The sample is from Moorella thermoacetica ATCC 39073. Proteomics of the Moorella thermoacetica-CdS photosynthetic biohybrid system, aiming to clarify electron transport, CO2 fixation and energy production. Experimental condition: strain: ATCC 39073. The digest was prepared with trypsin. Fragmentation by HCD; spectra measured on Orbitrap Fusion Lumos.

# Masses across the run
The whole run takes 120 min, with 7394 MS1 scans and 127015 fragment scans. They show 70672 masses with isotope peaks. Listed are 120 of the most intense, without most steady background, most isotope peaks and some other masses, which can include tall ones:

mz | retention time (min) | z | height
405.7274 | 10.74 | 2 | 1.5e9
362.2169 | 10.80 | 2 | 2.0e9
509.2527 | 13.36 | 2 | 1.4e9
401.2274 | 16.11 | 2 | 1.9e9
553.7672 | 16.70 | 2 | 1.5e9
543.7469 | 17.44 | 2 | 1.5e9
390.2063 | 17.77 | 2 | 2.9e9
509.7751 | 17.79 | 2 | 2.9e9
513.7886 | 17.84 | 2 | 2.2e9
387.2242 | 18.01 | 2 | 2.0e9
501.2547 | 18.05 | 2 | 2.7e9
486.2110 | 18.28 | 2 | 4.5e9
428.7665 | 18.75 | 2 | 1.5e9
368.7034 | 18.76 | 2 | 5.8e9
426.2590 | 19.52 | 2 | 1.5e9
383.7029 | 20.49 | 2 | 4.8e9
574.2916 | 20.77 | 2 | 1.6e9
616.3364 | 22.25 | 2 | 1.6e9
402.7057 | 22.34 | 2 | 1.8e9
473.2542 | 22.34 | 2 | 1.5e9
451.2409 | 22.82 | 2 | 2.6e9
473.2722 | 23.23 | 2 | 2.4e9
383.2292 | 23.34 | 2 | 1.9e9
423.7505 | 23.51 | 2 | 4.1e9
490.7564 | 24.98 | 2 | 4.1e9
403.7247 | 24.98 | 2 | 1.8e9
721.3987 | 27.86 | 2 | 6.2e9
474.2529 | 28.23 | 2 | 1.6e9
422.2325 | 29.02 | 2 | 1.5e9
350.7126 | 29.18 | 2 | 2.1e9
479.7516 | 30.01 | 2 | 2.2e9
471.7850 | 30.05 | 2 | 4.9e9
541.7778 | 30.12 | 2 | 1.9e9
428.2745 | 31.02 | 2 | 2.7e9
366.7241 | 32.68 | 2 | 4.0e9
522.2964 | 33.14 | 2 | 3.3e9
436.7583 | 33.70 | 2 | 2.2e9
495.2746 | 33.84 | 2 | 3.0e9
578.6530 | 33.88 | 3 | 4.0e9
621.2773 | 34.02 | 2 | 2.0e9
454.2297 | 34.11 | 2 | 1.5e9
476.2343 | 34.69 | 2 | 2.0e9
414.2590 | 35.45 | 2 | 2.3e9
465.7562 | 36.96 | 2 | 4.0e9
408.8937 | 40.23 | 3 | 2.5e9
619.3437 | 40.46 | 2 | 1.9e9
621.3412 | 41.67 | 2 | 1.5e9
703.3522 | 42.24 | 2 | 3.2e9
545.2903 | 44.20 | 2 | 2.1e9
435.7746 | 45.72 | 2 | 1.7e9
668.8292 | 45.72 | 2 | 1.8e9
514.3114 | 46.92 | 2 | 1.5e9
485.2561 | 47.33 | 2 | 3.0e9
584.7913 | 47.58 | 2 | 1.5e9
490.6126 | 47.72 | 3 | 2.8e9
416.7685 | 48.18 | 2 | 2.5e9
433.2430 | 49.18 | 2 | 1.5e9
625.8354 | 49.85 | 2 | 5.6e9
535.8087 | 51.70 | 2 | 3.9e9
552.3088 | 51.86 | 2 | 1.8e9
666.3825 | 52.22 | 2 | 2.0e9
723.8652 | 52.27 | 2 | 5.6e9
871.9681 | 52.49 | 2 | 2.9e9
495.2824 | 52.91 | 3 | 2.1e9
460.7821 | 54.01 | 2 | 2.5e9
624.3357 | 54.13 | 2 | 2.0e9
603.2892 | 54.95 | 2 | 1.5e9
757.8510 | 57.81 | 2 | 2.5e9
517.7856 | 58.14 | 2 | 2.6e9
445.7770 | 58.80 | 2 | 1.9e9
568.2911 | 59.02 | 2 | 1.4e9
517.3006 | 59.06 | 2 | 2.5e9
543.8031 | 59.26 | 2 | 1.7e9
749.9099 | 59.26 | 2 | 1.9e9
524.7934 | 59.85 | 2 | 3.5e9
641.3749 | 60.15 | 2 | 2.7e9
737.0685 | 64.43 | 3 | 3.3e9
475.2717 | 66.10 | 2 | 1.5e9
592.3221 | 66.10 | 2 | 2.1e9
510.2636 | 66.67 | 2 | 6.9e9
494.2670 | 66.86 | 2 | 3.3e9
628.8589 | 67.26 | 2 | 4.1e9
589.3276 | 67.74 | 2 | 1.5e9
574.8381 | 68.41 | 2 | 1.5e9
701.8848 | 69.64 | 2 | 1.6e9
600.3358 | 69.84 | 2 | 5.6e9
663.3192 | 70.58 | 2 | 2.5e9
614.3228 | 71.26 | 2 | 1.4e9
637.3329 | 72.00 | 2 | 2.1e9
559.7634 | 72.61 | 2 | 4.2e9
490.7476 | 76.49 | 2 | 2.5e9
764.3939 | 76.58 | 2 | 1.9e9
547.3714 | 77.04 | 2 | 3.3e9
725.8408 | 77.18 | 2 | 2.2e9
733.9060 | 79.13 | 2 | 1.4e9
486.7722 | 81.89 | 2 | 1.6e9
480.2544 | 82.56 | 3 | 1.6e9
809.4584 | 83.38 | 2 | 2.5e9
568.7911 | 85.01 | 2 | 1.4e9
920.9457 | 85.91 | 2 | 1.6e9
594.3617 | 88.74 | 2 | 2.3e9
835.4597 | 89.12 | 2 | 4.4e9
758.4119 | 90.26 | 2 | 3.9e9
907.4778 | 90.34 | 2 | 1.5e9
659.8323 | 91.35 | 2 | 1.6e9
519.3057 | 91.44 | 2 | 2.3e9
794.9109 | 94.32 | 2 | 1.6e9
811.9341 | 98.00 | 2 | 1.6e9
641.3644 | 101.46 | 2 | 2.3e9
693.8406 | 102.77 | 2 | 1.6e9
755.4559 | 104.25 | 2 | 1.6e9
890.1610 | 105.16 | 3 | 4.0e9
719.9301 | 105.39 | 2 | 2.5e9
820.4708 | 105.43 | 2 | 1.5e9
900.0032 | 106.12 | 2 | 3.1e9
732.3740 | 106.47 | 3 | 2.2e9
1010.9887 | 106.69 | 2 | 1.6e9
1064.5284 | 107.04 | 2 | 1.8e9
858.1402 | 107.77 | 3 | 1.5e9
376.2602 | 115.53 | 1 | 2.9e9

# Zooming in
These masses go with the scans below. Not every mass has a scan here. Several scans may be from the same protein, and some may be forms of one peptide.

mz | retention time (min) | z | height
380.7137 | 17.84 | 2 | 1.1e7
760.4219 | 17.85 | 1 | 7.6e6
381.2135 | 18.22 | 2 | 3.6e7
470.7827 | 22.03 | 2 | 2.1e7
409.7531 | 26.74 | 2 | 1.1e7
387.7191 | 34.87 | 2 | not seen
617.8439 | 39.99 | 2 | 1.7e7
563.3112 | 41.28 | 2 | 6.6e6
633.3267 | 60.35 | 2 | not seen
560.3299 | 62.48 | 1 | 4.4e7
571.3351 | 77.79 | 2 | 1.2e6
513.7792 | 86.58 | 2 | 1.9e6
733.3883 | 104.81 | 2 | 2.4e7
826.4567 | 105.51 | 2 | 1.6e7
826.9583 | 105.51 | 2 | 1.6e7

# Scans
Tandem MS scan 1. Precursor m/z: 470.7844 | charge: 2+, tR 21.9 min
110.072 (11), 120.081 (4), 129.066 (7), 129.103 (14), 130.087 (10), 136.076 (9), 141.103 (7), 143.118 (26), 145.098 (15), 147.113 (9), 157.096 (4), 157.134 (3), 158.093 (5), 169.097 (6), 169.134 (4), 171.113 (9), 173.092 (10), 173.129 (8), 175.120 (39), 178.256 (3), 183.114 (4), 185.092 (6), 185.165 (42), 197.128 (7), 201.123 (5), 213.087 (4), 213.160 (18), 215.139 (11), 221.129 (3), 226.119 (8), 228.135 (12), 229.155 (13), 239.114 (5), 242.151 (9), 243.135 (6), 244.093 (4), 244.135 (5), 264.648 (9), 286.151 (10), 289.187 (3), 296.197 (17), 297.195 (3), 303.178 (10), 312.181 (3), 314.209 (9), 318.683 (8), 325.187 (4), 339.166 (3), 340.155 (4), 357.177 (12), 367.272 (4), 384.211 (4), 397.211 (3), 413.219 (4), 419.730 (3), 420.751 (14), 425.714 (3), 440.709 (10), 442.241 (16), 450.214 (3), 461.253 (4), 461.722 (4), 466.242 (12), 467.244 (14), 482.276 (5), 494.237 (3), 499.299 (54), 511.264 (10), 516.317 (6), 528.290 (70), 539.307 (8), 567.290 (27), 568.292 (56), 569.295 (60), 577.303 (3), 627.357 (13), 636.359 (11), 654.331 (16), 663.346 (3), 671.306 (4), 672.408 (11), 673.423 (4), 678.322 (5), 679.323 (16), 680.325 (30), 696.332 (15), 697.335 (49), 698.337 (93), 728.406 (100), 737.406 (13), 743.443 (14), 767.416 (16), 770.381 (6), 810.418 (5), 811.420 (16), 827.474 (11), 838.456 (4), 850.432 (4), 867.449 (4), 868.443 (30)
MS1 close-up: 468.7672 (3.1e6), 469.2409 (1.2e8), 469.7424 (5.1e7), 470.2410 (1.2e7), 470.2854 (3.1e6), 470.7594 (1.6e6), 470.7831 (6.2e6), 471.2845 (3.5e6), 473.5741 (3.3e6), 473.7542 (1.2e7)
Peak annotations:
  175.12 y1
  303.18 y3
  528.29 y5
  264.65 y5++
  627.36 y6
  728.41 y7
  827.47 y8
  213.16 b2
  314.21 b3
  158.09 y1-NH3
  286.15 y3-NH3
  511.26 y5-NH3
  296.20 b3-H2O
  185.17 a2
Proposed peptide: IVTVPQGAR - confident
Probable co-eluting peptide: VPAGVAGVAAK [z=2] - y1 147.11, b2 197.13, y3 289.19, b4 325.19, y6 516.32, y8 672.41, y9 743.44

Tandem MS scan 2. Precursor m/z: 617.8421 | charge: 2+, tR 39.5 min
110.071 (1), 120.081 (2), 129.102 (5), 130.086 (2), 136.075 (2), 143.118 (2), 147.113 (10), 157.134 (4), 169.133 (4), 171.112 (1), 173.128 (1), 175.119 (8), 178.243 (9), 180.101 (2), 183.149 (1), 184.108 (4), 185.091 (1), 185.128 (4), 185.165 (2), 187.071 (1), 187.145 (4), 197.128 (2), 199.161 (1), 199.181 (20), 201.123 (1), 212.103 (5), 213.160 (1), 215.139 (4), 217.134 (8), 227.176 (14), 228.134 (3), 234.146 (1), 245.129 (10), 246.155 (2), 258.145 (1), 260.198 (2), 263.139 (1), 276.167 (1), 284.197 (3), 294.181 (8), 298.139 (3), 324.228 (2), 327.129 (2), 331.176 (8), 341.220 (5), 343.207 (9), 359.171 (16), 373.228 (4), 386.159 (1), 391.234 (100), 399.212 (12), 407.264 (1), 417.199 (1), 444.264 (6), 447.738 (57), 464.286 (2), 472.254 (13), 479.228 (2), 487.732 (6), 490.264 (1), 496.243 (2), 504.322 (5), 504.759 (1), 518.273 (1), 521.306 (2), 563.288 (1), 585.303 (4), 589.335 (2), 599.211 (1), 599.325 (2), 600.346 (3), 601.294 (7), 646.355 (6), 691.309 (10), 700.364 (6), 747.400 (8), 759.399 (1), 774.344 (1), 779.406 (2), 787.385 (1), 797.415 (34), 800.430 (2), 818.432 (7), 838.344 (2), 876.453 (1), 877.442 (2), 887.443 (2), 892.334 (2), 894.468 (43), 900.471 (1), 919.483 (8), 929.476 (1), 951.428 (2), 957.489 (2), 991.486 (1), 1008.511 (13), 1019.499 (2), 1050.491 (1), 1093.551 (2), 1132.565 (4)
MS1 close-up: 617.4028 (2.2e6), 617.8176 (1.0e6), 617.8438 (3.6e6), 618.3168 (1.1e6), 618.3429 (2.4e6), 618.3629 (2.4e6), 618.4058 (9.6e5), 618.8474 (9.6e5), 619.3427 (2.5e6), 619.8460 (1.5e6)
Peak annotations:
  175.12 y1
  246.16 y2
  343.21 y3
  472.25 y4
  601.29 y5
  700.36 y6
  797.42 y7
  399.21 y7++
  894.47 y8
  447.74 y8++
  1008.51 y9
  504.76 y9++
  227.18 b2
  341.22 b3
  779.41 y7-H2O
  876.45 y8-H2O
  877.44 y8-NH3
  991.49 y9-NH3
  496.24 y9-NH3++
  199.18 a2
  169.13 internal PV-CO
  184.11 internal NP-CO
  197.13 internal PV
  212.10 internal NP
  228.13 internal LN
  294.18 internal PPV
  298.14 internal EPA
Proposed peptide: LLNPPVEEPAR - confident
Probable co-eluting peptide: AIVIM(ox)PDNMSK [z=2] - y1 147.11, b2 185.13, y2 234.15, b3 284.20, y4 479.23, y6 691.31, y7 838.34, y8 951.43, y9 1050.49

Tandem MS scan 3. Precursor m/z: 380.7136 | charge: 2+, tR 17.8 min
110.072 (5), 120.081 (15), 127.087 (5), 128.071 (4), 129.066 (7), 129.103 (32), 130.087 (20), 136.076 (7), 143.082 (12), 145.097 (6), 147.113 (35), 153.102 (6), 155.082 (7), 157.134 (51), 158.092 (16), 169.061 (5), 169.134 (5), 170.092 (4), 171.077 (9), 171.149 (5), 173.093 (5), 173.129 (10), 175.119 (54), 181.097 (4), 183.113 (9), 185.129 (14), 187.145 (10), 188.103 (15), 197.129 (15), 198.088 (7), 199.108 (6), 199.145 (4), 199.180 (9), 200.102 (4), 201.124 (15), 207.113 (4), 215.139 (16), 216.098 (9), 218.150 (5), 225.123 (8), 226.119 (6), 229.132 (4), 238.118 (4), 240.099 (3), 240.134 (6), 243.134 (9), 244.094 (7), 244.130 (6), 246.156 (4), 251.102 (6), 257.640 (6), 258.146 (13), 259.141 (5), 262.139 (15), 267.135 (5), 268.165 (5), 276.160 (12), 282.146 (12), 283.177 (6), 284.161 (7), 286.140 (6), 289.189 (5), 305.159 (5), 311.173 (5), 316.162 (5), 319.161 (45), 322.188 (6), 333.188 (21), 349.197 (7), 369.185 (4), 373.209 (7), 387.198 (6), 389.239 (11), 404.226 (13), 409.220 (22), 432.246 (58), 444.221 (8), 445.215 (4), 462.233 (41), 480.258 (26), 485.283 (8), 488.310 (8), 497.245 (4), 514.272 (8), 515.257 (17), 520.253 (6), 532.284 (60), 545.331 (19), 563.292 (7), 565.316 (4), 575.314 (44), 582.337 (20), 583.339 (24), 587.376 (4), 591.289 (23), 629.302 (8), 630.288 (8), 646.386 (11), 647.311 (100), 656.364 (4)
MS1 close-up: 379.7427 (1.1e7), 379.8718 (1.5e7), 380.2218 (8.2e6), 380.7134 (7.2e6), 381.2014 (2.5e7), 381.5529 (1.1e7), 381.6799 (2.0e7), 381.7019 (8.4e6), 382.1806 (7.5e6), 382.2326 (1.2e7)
Peak annotations:
  147.11 y1
  262.14 y2
  319.16 y3
  432.25 y4
  545.33 y5
  216.10 b2
  129.10 y1-H2O
  130.09 y1-NH3
  244.13 y2-H2O
  198.09 b2-H2O
  311.17 b3-H2O
  188.10 a2
Proposed peptide: NTILGDK - confident

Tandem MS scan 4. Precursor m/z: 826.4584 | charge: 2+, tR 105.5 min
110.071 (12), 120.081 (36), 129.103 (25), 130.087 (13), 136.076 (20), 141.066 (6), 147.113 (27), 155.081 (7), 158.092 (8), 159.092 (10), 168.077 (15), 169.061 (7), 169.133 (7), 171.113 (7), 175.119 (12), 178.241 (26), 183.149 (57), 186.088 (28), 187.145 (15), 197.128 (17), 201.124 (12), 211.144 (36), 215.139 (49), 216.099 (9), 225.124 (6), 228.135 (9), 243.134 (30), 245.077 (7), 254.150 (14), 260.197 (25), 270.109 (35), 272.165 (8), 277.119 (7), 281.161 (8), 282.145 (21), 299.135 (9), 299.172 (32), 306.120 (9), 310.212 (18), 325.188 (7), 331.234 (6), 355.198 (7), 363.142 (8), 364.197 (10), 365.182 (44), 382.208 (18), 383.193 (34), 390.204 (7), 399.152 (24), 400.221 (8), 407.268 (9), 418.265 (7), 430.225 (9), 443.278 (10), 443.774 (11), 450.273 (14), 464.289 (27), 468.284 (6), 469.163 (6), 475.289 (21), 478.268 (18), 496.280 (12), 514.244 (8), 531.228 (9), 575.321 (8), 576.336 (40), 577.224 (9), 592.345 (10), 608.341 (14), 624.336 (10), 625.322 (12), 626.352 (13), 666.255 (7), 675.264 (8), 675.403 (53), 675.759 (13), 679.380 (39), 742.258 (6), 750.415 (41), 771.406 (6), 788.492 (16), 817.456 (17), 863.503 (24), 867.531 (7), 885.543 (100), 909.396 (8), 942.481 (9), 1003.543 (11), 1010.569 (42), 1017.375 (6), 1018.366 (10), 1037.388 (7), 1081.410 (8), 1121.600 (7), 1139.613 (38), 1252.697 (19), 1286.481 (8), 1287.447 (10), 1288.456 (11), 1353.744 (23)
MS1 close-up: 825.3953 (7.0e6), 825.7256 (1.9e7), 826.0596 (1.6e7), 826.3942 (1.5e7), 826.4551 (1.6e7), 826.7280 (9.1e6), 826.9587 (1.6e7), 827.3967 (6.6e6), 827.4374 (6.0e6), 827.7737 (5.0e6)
Peak annotations:
  147.11 y1
  260.20 y2
  407.27 y3
  464.29 y4
  592.35 y5
  679.38 y6
  750.42 y7
  863.50 y8
  1010.57 y9
  1139.61 y10
  1252.70 y11
  1353.74 y12
  186.09 b2
  299.17 b3
  400.22 b4
  129.10 y1-H2O
  130.09 y1-NH3
  575.32 y5-NH3
  1121.60 y10-H2O
  168.08 b2-H2O
  169.06 b2-NH3
  281.16 b3-H2O
  282.15 b3-NH3
  382.21 b4-H2O
  383.19 b4-NH3
  496.28 b5-NH3
  624.34 b6-H2O
  625.32 b6-NH3
  771.41 b7-H2O
  158.09 a2
  817.46 precursor-H2O++
  390.20 internal LEF
  120.08 Imm-F
Proposed peptide: QGLTLEFLASQGFLK - confident

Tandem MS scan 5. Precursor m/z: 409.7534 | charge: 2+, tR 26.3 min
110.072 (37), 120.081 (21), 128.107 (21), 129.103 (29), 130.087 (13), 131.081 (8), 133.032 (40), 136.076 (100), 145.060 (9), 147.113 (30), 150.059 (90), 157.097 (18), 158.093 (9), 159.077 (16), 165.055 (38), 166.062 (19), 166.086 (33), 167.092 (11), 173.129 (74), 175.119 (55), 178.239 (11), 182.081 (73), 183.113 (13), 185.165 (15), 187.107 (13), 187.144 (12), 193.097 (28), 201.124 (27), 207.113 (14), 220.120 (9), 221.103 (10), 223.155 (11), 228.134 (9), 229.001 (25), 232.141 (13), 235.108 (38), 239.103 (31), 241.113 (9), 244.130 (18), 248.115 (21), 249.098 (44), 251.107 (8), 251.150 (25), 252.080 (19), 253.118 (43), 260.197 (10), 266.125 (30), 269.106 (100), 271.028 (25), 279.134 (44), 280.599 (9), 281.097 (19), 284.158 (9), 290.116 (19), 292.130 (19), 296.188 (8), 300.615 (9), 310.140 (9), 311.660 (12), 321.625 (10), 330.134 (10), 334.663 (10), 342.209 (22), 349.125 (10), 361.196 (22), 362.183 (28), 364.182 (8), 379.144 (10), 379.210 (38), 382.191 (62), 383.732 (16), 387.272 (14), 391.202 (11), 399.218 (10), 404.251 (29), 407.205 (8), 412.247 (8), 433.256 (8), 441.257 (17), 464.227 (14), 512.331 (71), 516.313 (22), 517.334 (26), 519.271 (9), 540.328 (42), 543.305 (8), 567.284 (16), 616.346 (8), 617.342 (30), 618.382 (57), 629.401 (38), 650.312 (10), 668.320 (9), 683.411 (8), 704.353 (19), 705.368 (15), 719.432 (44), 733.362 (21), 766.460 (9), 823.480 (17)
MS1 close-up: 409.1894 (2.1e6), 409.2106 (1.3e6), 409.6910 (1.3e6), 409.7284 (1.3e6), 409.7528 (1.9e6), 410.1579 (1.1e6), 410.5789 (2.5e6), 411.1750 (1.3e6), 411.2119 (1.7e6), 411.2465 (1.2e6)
Peak annotations:
  147.11 y1
  260.20 y2
  404.25 y4
  517.33 y5
  618.38 y6
  719.43 y7
  201.12 b2
  129.10 y1-H2O
  130.09 y1-NH3
  183.11 b2-H2O
  284.16 b3-H2O
  173.13 a2
Proposed peptide: VTTLGSLK - probable
Probable co-eluting peptide: VSSEGHLEVLR [z=3] - y1 175.12, b2 187.11, y3 387.27, y4 516.31, y5 629.40, y6 766.46, y7 823.48

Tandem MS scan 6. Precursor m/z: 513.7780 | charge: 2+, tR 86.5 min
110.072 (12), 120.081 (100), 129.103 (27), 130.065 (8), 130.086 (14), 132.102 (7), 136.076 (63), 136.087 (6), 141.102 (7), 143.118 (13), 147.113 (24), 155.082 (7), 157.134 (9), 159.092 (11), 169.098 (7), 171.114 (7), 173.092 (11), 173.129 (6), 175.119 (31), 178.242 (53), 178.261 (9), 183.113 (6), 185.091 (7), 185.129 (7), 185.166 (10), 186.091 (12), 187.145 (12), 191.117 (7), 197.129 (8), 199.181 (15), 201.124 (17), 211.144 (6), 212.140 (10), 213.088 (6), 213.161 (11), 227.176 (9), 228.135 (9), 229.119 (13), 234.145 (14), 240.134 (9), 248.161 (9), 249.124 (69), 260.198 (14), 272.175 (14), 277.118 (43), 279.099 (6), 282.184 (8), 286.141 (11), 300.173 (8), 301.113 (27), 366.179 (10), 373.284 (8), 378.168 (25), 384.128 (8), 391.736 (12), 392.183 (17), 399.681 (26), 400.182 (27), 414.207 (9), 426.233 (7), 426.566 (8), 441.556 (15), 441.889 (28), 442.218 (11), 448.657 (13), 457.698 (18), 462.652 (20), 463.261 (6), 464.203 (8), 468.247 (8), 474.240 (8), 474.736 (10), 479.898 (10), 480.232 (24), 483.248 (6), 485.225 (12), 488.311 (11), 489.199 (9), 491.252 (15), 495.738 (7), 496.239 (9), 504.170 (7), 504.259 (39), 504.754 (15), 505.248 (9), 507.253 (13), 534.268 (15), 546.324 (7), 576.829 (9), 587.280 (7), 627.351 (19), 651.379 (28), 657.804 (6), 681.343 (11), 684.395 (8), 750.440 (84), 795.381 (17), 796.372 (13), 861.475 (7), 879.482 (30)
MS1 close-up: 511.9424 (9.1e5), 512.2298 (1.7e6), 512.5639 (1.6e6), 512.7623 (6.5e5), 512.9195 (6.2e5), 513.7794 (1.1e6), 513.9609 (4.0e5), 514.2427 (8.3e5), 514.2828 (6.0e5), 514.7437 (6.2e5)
Peak annotations:
  147.11 y1
  260.20 y2
  373.28 y3
  488.31 y4
  651.38 y5
  750.44 y6
  879.48 y7
  277.12 b2
  129.10 y1-H2O
  130.09 y1-NH3
  861.48 y7-H2O
  249.12 a2
  378.17 internal VYD
  392.18 internal EVY
  491.25 internal VYDL
  120.08 Imm-F
  136.08 Imm-Y
Proposed peptide: FEVYDLIK - confident

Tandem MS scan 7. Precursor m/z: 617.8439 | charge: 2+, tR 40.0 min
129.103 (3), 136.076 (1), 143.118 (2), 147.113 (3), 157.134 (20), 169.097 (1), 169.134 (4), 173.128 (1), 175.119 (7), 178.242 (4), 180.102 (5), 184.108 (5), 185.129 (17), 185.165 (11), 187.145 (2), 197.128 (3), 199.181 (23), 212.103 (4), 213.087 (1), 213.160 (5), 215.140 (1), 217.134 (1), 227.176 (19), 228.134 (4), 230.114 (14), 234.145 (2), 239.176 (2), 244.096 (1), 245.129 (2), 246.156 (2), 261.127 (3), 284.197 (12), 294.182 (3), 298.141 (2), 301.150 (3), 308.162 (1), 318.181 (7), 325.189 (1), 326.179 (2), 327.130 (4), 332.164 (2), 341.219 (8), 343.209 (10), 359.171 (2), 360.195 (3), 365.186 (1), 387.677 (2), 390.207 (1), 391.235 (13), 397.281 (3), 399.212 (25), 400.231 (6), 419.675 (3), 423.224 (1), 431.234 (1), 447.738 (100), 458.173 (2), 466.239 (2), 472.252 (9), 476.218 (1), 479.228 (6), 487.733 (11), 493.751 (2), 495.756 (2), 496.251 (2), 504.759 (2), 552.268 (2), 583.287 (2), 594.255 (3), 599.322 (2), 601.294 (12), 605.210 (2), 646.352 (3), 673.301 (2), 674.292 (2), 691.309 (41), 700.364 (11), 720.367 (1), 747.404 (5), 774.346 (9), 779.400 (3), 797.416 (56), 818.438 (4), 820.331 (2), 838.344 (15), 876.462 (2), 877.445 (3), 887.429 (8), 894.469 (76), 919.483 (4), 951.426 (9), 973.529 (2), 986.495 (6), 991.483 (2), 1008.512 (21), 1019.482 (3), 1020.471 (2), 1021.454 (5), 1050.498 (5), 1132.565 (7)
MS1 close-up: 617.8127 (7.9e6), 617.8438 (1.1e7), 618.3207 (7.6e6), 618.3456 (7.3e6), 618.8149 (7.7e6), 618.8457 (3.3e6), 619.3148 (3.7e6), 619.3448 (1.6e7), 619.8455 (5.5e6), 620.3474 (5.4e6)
The same precursor as scan 2 and at about the same time. The peaks in common include that scan's y5, y6, y7, y7++, y8, y8++, y9 and y9++.
Peak annotations:
  175.12 y1
  246.16 y2
  343.21 y3
  472.25 y4
  601.29 y5
  301.15 y5++
  700.36 y6
  797.42 y7
  399.21 y7++
  894.47 y8
  447.74 y8++
  1008.51 y9
  504.76 y9++
  227.18 b2
  341.22 b3
  326.18 y3-NH3
  583.29 y5-H2O
  779.40 y7-H2O
  390.21 y7-H2O++
  876.46 y8-H2O
  877.45 y8-NH3
  991.48 y9-NH3
  495.76 y9-H2O++
  496.25 y9-NH3++
  199.18 a2
  169.10 internal PA
  169.13 internal PV-CO
  184.11 internal NP-CO
  197.13 internal PV
  212.10 internal NP
  228.13 internal LN
  294.18 internal PPV
  298.14 internal EPA
  325.19 internal LNP
  423.22 internal PPVE
  552.27 internal PPVEE
Proposed peptide: LLNPPVEEPAR - confident
Probable co-eluting peptide: AIVIM(ox)PDNMSK [z=2] - y1 147.11, b2 185.13, y2 234.15, b3 284.20, y3 365.19, b4 397.28, y4 479.23, y5 594.26, y6 691.31, y7 838.34, y8 951.43, y9 1050.50

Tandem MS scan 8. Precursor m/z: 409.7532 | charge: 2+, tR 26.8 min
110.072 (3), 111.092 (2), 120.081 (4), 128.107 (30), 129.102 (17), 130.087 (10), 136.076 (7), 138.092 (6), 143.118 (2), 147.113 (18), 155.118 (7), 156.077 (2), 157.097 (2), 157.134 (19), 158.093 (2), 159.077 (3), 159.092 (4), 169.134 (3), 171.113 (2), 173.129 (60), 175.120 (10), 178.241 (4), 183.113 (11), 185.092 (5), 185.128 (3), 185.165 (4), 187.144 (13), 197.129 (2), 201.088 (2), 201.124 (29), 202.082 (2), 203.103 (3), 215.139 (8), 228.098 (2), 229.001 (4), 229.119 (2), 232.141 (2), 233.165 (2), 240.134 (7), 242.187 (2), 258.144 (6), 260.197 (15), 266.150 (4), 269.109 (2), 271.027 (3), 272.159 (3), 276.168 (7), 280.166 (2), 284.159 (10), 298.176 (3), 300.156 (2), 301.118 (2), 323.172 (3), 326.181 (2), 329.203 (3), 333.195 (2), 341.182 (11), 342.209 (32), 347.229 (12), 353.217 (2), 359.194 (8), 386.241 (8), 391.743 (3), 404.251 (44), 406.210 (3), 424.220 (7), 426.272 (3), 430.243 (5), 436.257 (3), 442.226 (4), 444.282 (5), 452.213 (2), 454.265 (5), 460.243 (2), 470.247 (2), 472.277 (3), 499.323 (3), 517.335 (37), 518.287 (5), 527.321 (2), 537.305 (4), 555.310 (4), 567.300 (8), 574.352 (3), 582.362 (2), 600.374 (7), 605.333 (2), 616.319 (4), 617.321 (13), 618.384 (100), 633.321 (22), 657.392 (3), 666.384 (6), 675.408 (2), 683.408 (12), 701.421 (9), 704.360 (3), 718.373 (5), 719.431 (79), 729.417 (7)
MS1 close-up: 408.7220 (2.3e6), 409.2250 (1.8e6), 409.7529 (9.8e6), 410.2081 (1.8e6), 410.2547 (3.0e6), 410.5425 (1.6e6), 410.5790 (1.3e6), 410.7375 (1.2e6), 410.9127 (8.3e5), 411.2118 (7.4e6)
The same precursor as scan 5 and at about the same time. Shared peaks include that scan's b2, y1, y2, y4, y5, y6 and y7.
Peak annotations:
  147.11 y1
  260.20 y2
  347.23 y3
  404.25 y4
  517.34 y5
  618.38 y6
  719.43 y7
  201.12 b2
  472.28 b5
  129.10 y1-H2O
  130.09 y1-NH3
  242.19 y2-H2O
  386.24 y4-H2O
  499.32 y5-H2O
  600.37 y6-H2O
  701.42 y7-H2O
  183.11 b2-H2O
  284.16 b3-H2O
  454.27 b5-H2O
  173.13 a2
  444.28 a5
  143.12 internal LG-CO
  171.11 internal LG
  185.09 internal TT-H2O
  187.14 internal TL-CO
  197.13 internal TL-H2O
  203.10 internal TT
  215.14 internal TL
  240.13 internal LGS-H2O
  258.14 internal LGS
  272.16 internal TLG
  359.19 internal TLGS
Proposed peptide: VTTLGSLK - confident

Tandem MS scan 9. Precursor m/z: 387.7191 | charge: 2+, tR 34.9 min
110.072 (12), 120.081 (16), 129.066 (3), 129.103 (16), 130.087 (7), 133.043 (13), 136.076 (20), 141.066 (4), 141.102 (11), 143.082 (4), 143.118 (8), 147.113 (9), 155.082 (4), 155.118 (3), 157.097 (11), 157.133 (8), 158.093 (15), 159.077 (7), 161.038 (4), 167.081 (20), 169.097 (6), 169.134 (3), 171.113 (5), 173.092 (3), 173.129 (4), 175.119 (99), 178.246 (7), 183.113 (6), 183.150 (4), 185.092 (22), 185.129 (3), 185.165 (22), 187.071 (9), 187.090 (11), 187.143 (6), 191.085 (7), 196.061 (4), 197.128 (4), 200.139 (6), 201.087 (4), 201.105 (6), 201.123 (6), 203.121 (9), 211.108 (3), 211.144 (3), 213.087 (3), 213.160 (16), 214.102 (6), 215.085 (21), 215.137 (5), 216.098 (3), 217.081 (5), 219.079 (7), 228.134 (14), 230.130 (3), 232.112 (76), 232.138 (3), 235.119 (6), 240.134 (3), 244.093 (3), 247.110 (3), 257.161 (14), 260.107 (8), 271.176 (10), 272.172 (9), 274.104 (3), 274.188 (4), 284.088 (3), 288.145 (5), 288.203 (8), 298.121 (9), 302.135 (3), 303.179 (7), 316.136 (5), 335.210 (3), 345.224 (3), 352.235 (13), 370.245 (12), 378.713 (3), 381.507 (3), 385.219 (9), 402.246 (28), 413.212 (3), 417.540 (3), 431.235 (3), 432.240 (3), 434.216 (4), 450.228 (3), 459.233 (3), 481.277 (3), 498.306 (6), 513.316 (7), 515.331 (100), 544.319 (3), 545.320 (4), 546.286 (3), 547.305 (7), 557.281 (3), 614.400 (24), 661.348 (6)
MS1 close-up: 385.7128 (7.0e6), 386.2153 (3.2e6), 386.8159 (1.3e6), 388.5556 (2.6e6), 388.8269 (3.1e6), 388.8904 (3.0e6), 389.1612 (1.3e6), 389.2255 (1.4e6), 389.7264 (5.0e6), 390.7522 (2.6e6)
Peak annotations:
  175.12 y1
  232.14 y2
  303.18 y3
  434.22 y4
  547.31 y5
  661.35 y6
  228.13 b2
  158.09 y1-NH3
  211.11 b2-NH3
  200.14 a2
  378.71 precursor-H2O++
Proposed peptide: LNLMAGR - probable

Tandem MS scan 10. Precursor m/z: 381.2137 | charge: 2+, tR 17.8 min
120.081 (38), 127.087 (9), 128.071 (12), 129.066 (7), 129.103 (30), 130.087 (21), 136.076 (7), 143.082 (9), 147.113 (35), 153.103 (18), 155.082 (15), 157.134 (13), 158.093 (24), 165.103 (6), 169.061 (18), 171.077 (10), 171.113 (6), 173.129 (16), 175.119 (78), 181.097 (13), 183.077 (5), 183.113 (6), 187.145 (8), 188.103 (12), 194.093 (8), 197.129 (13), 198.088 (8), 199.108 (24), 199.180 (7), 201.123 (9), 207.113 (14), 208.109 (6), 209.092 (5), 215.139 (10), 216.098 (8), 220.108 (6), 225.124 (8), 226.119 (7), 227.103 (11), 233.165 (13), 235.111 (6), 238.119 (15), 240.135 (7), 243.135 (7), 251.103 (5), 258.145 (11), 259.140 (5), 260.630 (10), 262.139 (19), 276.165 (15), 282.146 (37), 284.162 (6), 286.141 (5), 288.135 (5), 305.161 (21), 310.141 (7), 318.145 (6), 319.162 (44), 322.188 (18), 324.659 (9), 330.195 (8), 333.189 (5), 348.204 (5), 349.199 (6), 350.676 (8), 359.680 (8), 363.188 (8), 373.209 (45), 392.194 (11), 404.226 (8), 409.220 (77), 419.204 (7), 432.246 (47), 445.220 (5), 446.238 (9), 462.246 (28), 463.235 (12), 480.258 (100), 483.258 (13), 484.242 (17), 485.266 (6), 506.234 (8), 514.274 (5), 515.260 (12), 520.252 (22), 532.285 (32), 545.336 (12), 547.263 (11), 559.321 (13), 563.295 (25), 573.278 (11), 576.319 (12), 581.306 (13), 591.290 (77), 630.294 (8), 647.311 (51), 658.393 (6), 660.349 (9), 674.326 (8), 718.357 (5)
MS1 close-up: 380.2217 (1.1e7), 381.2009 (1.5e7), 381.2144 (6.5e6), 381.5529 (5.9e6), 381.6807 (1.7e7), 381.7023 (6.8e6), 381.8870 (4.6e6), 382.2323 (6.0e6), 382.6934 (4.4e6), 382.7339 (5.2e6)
Peak annotations:
  147.11 y1
  262.14 y2
  319.16 y3
  432.25 y4
  545.34 y5
  216.10 b2
  129.10 y1-H2O
  130.09 y1-NH3
  198.09 b2-H2O
  188.10 a2
Proposed peptide: NTILGDK via the M+1 peak - probable

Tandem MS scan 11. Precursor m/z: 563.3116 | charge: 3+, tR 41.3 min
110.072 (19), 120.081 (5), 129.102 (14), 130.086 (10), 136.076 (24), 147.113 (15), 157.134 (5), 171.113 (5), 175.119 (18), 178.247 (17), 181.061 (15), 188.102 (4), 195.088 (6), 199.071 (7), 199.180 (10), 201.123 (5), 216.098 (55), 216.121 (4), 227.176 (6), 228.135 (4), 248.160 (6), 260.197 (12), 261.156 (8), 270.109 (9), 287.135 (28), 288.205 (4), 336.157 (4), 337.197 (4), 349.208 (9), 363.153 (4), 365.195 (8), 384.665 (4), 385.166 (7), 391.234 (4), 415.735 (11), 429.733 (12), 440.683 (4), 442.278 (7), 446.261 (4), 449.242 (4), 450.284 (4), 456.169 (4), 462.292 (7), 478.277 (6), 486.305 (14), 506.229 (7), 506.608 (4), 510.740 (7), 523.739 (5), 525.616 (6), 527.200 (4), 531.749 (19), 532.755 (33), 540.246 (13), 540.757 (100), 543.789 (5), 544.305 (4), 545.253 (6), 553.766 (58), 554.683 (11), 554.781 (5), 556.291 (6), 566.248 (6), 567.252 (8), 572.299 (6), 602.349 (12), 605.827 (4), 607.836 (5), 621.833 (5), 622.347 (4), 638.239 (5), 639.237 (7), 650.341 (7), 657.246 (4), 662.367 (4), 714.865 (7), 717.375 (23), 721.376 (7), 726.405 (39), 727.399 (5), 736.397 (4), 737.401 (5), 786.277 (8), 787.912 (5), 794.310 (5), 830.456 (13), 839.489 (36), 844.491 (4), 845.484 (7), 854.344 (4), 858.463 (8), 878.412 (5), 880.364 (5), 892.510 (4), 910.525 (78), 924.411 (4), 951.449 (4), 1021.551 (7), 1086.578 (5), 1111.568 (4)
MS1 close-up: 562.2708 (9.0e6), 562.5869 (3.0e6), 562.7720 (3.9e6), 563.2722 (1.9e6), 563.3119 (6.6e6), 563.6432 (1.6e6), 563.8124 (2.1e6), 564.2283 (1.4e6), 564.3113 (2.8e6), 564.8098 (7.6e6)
Peak annotations:
  147.11 y1
  260.20 y2
  446.26 y4
  602.35 y6
  717.38 y7
  830.46 y8
  415.74 y8++
  1111.57 y11
  556.29 y11++
  605.83 y12++
  662.37 y13++
  506.61 y15+++
  787.91 y16++
  525.62 y16+++
  171.11 b2
  228.14 b3
  365.20 b4
  478.28 b5
  858.46 b9
  429.73 b9++
  1086.58 b11
  543.79 b11++
  572.30 b12++
  621.83 b13++
  650.34 b14++
  714.87 b15++
  129.10 y1-H2O
  130.09 y1-NH3
  337.20 a4
  450.28 a5
  110.07 Imm-H
Proposed peptide: LGGHLVSGHIDGVGEIK - confident

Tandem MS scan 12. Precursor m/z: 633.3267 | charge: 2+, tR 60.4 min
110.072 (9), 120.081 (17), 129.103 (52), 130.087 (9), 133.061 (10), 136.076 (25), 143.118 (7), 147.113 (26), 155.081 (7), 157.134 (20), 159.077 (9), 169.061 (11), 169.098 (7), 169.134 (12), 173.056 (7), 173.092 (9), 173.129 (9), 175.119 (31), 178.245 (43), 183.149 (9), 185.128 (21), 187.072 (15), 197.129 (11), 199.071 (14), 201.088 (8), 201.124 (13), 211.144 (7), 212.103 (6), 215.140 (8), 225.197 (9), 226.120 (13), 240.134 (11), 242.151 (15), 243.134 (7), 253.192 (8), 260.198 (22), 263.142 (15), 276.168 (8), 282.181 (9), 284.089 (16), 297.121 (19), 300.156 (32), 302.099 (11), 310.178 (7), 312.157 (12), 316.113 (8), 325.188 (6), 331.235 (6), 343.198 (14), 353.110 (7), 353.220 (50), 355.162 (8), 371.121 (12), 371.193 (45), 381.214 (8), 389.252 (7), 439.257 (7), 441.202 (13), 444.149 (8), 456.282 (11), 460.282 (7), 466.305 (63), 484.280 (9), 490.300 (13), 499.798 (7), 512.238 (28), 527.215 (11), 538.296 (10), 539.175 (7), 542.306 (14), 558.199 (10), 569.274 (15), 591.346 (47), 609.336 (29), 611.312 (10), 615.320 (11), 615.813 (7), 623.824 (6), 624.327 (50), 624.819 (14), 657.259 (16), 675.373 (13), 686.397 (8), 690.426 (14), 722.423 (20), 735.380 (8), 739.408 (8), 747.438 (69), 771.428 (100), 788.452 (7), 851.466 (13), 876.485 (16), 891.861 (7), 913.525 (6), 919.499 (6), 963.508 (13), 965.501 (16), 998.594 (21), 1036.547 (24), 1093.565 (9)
Peak annotations:
  175.12 y1
  538.30 y4
  609.34 y5
  722.42 y6
  851.47 y7
  965.50 y8
  1036.55 y9
  212.10 b2-H2O
  527.22 b5-NH3
  624.33 precursor-H2O++
  624.82 precursor-NH3++
  136.08 Imm-Y
Proposed peptide: QTANEIASYLR - probable

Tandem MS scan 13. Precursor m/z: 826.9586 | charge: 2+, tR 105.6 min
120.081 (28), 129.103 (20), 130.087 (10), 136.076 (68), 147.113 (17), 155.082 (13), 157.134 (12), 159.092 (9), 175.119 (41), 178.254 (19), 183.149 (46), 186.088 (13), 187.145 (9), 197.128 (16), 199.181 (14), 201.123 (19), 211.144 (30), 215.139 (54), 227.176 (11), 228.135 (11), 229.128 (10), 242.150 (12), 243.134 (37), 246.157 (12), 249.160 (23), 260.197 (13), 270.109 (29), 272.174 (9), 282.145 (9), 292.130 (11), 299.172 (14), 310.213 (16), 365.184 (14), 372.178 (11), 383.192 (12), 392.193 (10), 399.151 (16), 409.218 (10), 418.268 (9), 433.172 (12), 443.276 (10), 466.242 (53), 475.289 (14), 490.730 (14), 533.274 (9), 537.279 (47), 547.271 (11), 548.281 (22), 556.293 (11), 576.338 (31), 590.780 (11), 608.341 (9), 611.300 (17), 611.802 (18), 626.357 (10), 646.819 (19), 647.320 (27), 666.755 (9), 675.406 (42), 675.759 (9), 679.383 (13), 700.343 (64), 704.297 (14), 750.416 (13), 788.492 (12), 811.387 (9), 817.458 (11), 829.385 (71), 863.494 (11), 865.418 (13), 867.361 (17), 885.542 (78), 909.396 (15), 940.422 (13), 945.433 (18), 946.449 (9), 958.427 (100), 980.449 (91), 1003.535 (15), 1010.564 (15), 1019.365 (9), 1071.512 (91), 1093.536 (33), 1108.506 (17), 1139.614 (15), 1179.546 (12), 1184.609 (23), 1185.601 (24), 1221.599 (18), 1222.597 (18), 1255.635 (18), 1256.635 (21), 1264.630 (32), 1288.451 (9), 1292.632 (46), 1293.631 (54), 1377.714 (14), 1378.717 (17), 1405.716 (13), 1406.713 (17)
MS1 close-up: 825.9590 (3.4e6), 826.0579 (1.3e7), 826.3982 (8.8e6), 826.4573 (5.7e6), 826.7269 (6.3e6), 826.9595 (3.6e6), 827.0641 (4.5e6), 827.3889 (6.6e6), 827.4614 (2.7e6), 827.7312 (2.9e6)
Peak annotations:
  147.11 y1
  260.20 y2
  679.38 y6
  750.42 y7
  863.49 y8
  1010.56 y9
  1139.61 y10
  186.09 b2
  299.17 b3
  129.10 y1-H2O
  130.09 y1-NH3
  282.15 b3-NH3
  383.19 b4-NH3
  817.46 precursor-H2O++
  120.08 Imm-F
Proposed peptide: QGLTLEFLASQGFLK via the M+1 peak - probable

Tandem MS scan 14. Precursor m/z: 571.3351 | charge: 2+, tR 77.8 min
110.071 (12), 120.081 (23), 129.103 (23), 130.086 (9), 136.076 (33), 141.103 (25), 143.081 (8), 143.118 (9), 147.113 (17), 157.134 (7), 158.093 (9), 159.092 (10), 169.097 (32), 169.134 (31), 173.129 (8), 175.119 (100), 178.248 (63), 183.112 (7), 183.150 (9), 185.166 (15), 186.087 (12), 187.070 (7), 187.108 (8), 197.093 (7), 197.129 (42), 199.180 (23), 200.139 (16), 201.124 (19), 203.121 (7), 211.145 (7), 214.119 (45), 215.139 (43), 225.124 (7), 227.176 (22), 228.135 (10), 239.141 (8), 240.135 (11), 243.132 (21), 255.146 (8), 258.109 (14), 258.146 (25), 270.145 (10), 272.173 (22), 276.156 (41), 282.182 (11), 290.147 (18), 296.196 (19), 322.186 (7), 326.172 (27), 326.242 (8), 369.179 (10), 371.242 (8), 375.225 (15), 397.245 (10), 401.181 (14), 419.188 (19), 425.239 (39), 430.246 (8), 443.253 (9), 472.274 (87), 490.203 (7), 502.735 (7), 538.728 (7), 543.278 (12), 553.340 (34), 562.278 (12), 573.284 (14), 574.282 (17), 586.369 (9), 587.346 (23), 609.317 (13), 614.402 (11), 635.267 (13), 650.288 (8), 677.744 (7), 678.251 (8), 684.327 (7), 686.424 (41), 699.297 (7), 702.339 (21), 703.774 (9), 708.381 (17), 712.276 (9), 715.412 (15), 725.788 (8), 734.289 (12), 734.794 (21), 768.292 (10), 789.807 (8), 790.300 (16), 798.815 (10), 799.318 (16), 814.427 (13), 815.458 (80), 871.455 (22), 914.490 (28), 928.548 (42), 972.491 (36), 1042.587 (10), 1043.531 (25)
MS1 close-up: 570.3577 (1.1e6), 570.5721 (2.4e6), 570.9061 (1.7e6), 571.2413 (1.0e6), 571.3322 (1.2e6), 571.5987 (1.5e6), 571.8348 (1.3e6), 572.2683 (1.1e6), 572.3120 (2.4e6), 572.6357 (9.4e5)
Peak annotations:
  175.12 y1
  587.35 y5
  686.42 y6
  815.46 y7
  928.55 y8
  1042.59 y9
  214.12 b2
  158.09 y1-NH3
  197.09 b2-NH3
Proposed peptide: VNIEVDLLAR - confident

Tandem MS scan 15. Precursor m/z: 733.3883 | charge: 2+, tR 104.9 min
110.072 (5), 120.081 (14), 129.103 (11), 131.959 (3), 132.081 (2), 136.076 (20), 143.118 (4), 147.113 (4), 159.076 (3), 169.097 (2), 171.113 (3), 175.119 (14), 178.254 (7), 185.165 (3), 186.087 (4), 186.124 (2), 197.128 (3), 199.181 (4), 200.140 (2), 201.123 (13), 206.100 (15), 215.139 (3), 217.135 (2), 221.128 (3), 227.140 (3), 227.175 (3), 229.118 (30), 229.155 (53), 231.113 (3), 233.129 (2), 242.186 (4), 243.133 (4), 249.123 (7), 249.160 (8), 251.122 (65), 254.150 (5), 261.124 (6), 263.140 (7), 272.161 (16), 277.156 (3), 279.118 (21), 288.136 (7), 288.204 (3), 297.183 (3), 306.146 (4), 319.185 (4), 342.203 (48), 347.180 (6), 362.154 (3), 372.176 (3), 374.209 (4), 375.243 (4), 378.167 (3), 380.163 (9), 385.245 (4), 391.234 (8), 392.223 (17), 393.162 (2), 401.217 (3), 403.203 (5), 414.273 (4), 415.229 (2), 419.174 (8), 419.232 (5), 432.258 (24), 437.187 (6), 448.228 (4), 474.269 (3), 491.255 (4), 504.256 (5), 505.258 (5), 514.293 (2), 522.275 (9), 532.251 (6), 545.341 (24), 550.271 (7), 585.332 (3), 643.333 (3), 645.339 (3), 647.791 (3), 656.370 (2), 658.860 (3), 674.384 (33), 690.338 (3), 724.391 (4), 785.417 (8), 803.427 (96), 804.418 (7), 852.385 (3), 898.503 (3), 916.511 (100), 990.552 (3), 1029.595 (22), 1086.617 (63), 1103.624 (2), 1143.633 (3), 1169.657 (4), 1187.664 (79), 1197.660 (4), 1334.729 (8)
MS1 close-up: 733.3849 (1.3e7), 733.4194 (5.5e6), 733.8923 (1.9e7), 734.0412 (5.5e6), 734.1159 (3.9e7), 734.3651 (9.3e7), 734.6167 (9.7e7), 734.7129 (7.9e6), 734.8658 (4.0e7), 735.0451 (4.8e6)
Peak annotations:
  175.12 y1
  288.20 y2
  432.26 y4
  545.34 y5
  674.38 y6
  803.43 y7
  916.51 y8
  1029.60 y9
  1086.62 y10
  1187.66 y11
  1334.73 y12
  279.12 b2
  380.16 b3
  437.19 b4
  550.27 b5
  415.23 y4-NH3
  656.37 y6-H2O
  785.42 y7-H2O
  898.50 y8-H2O
  1169.66 y11-H2O
  585.33 y11-H2O++
  658.86 y12-H2O++
  362.15 b3-H2O
  419.17 b4-H2O
  645.34 b6-H2O
  251.12 a2
  522.28 a5
  724.39 precursor-H2O++
  143.12 internal GL-CO
  159.08 internal TG
  171.11 internal GL
  199.18 internal LI-CO
  201.12 internal SI
  215.14 internal IE-CO
  221.13 internal FT-CO
  227.18 internal LI
  231.11 internal FT-H2O
  243.13 internal IE
  249.12 internal FT
  254.15 internal TGL-H2O
  272.16 internal TGL
  288.14 internal FTG-H2O
  306.15 internal FTG
  372.18 internal IEE
  385.25 internal TGLI
  419.23 internal FTGL
  120.08 Imm-F
Proposed peptide: MFTGLIEEIGSIR - confident

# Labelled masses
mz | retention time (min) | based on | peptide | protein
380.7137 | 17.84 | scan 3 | NTILGDK | Riboflavin synthase (Q2RK06)
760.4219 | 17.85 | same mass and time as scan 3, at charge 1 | NTILGDK | Riboflavin synthase (Q2RK06)
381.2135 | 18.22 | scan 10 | NTILGDK via the M+1 peak | Riboflavin synthase (Q2RK06)
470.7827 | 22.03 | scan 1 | IVTVPQGAR | Riboflavin synthase (Q2RK06)
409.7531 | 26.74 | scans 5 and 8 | VTTLGSLK | Riboflavin synthase (Q2RK06)
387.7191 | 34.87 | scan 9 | LNLMAGR | fbp
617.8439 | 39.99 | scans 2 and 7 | LLNPPVEEPAR | Riboflavin synthase (Q2RK06)
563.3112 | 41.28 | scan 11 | LGGHLVSGHIDGVGEIK | Riboflavin synthase (Q2RK06)
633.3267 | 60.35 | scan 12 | QTANEIASYLR | fbp
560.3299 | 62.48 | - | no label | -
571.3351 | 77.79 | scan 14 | VNIEVDLLAR | Riboflavin synthase (Q2RK06)
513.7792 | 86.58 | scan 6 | FEVYDLIK | fbp
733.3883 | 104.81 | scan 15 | MFTGLIEEIGSIR | Riboflavin synthase (Q2RK06)
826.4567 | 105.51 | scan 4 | QGLTLEFLASQGFLK | Riboflavin synthase (Q2RK06)
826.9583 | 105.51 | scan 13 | QGLTLEFLASQGFLK via the M+1 peak | Riboflavin synthase (Q2RK06)

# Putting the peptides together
- Scans 1, 2, 3, 4, 5, 7, 8, 10, 11, 13, 14 and 15: 8 peptides of Riboflavin synthase (Moth_0916, Q2RK06). These scans cover residues 1-13, 15-23, 69-76, 93-109, 166-172, 178-187 and 192-217 of its 217 residues.
- Scans 6, 9 and 12: 3 peptides of Fructose-1,6-bisphosphate aldolase/phosphatase (fbp, Q2RG86). These scans cover residues 166-173, 220-226 and 319-329 of its 379 residues.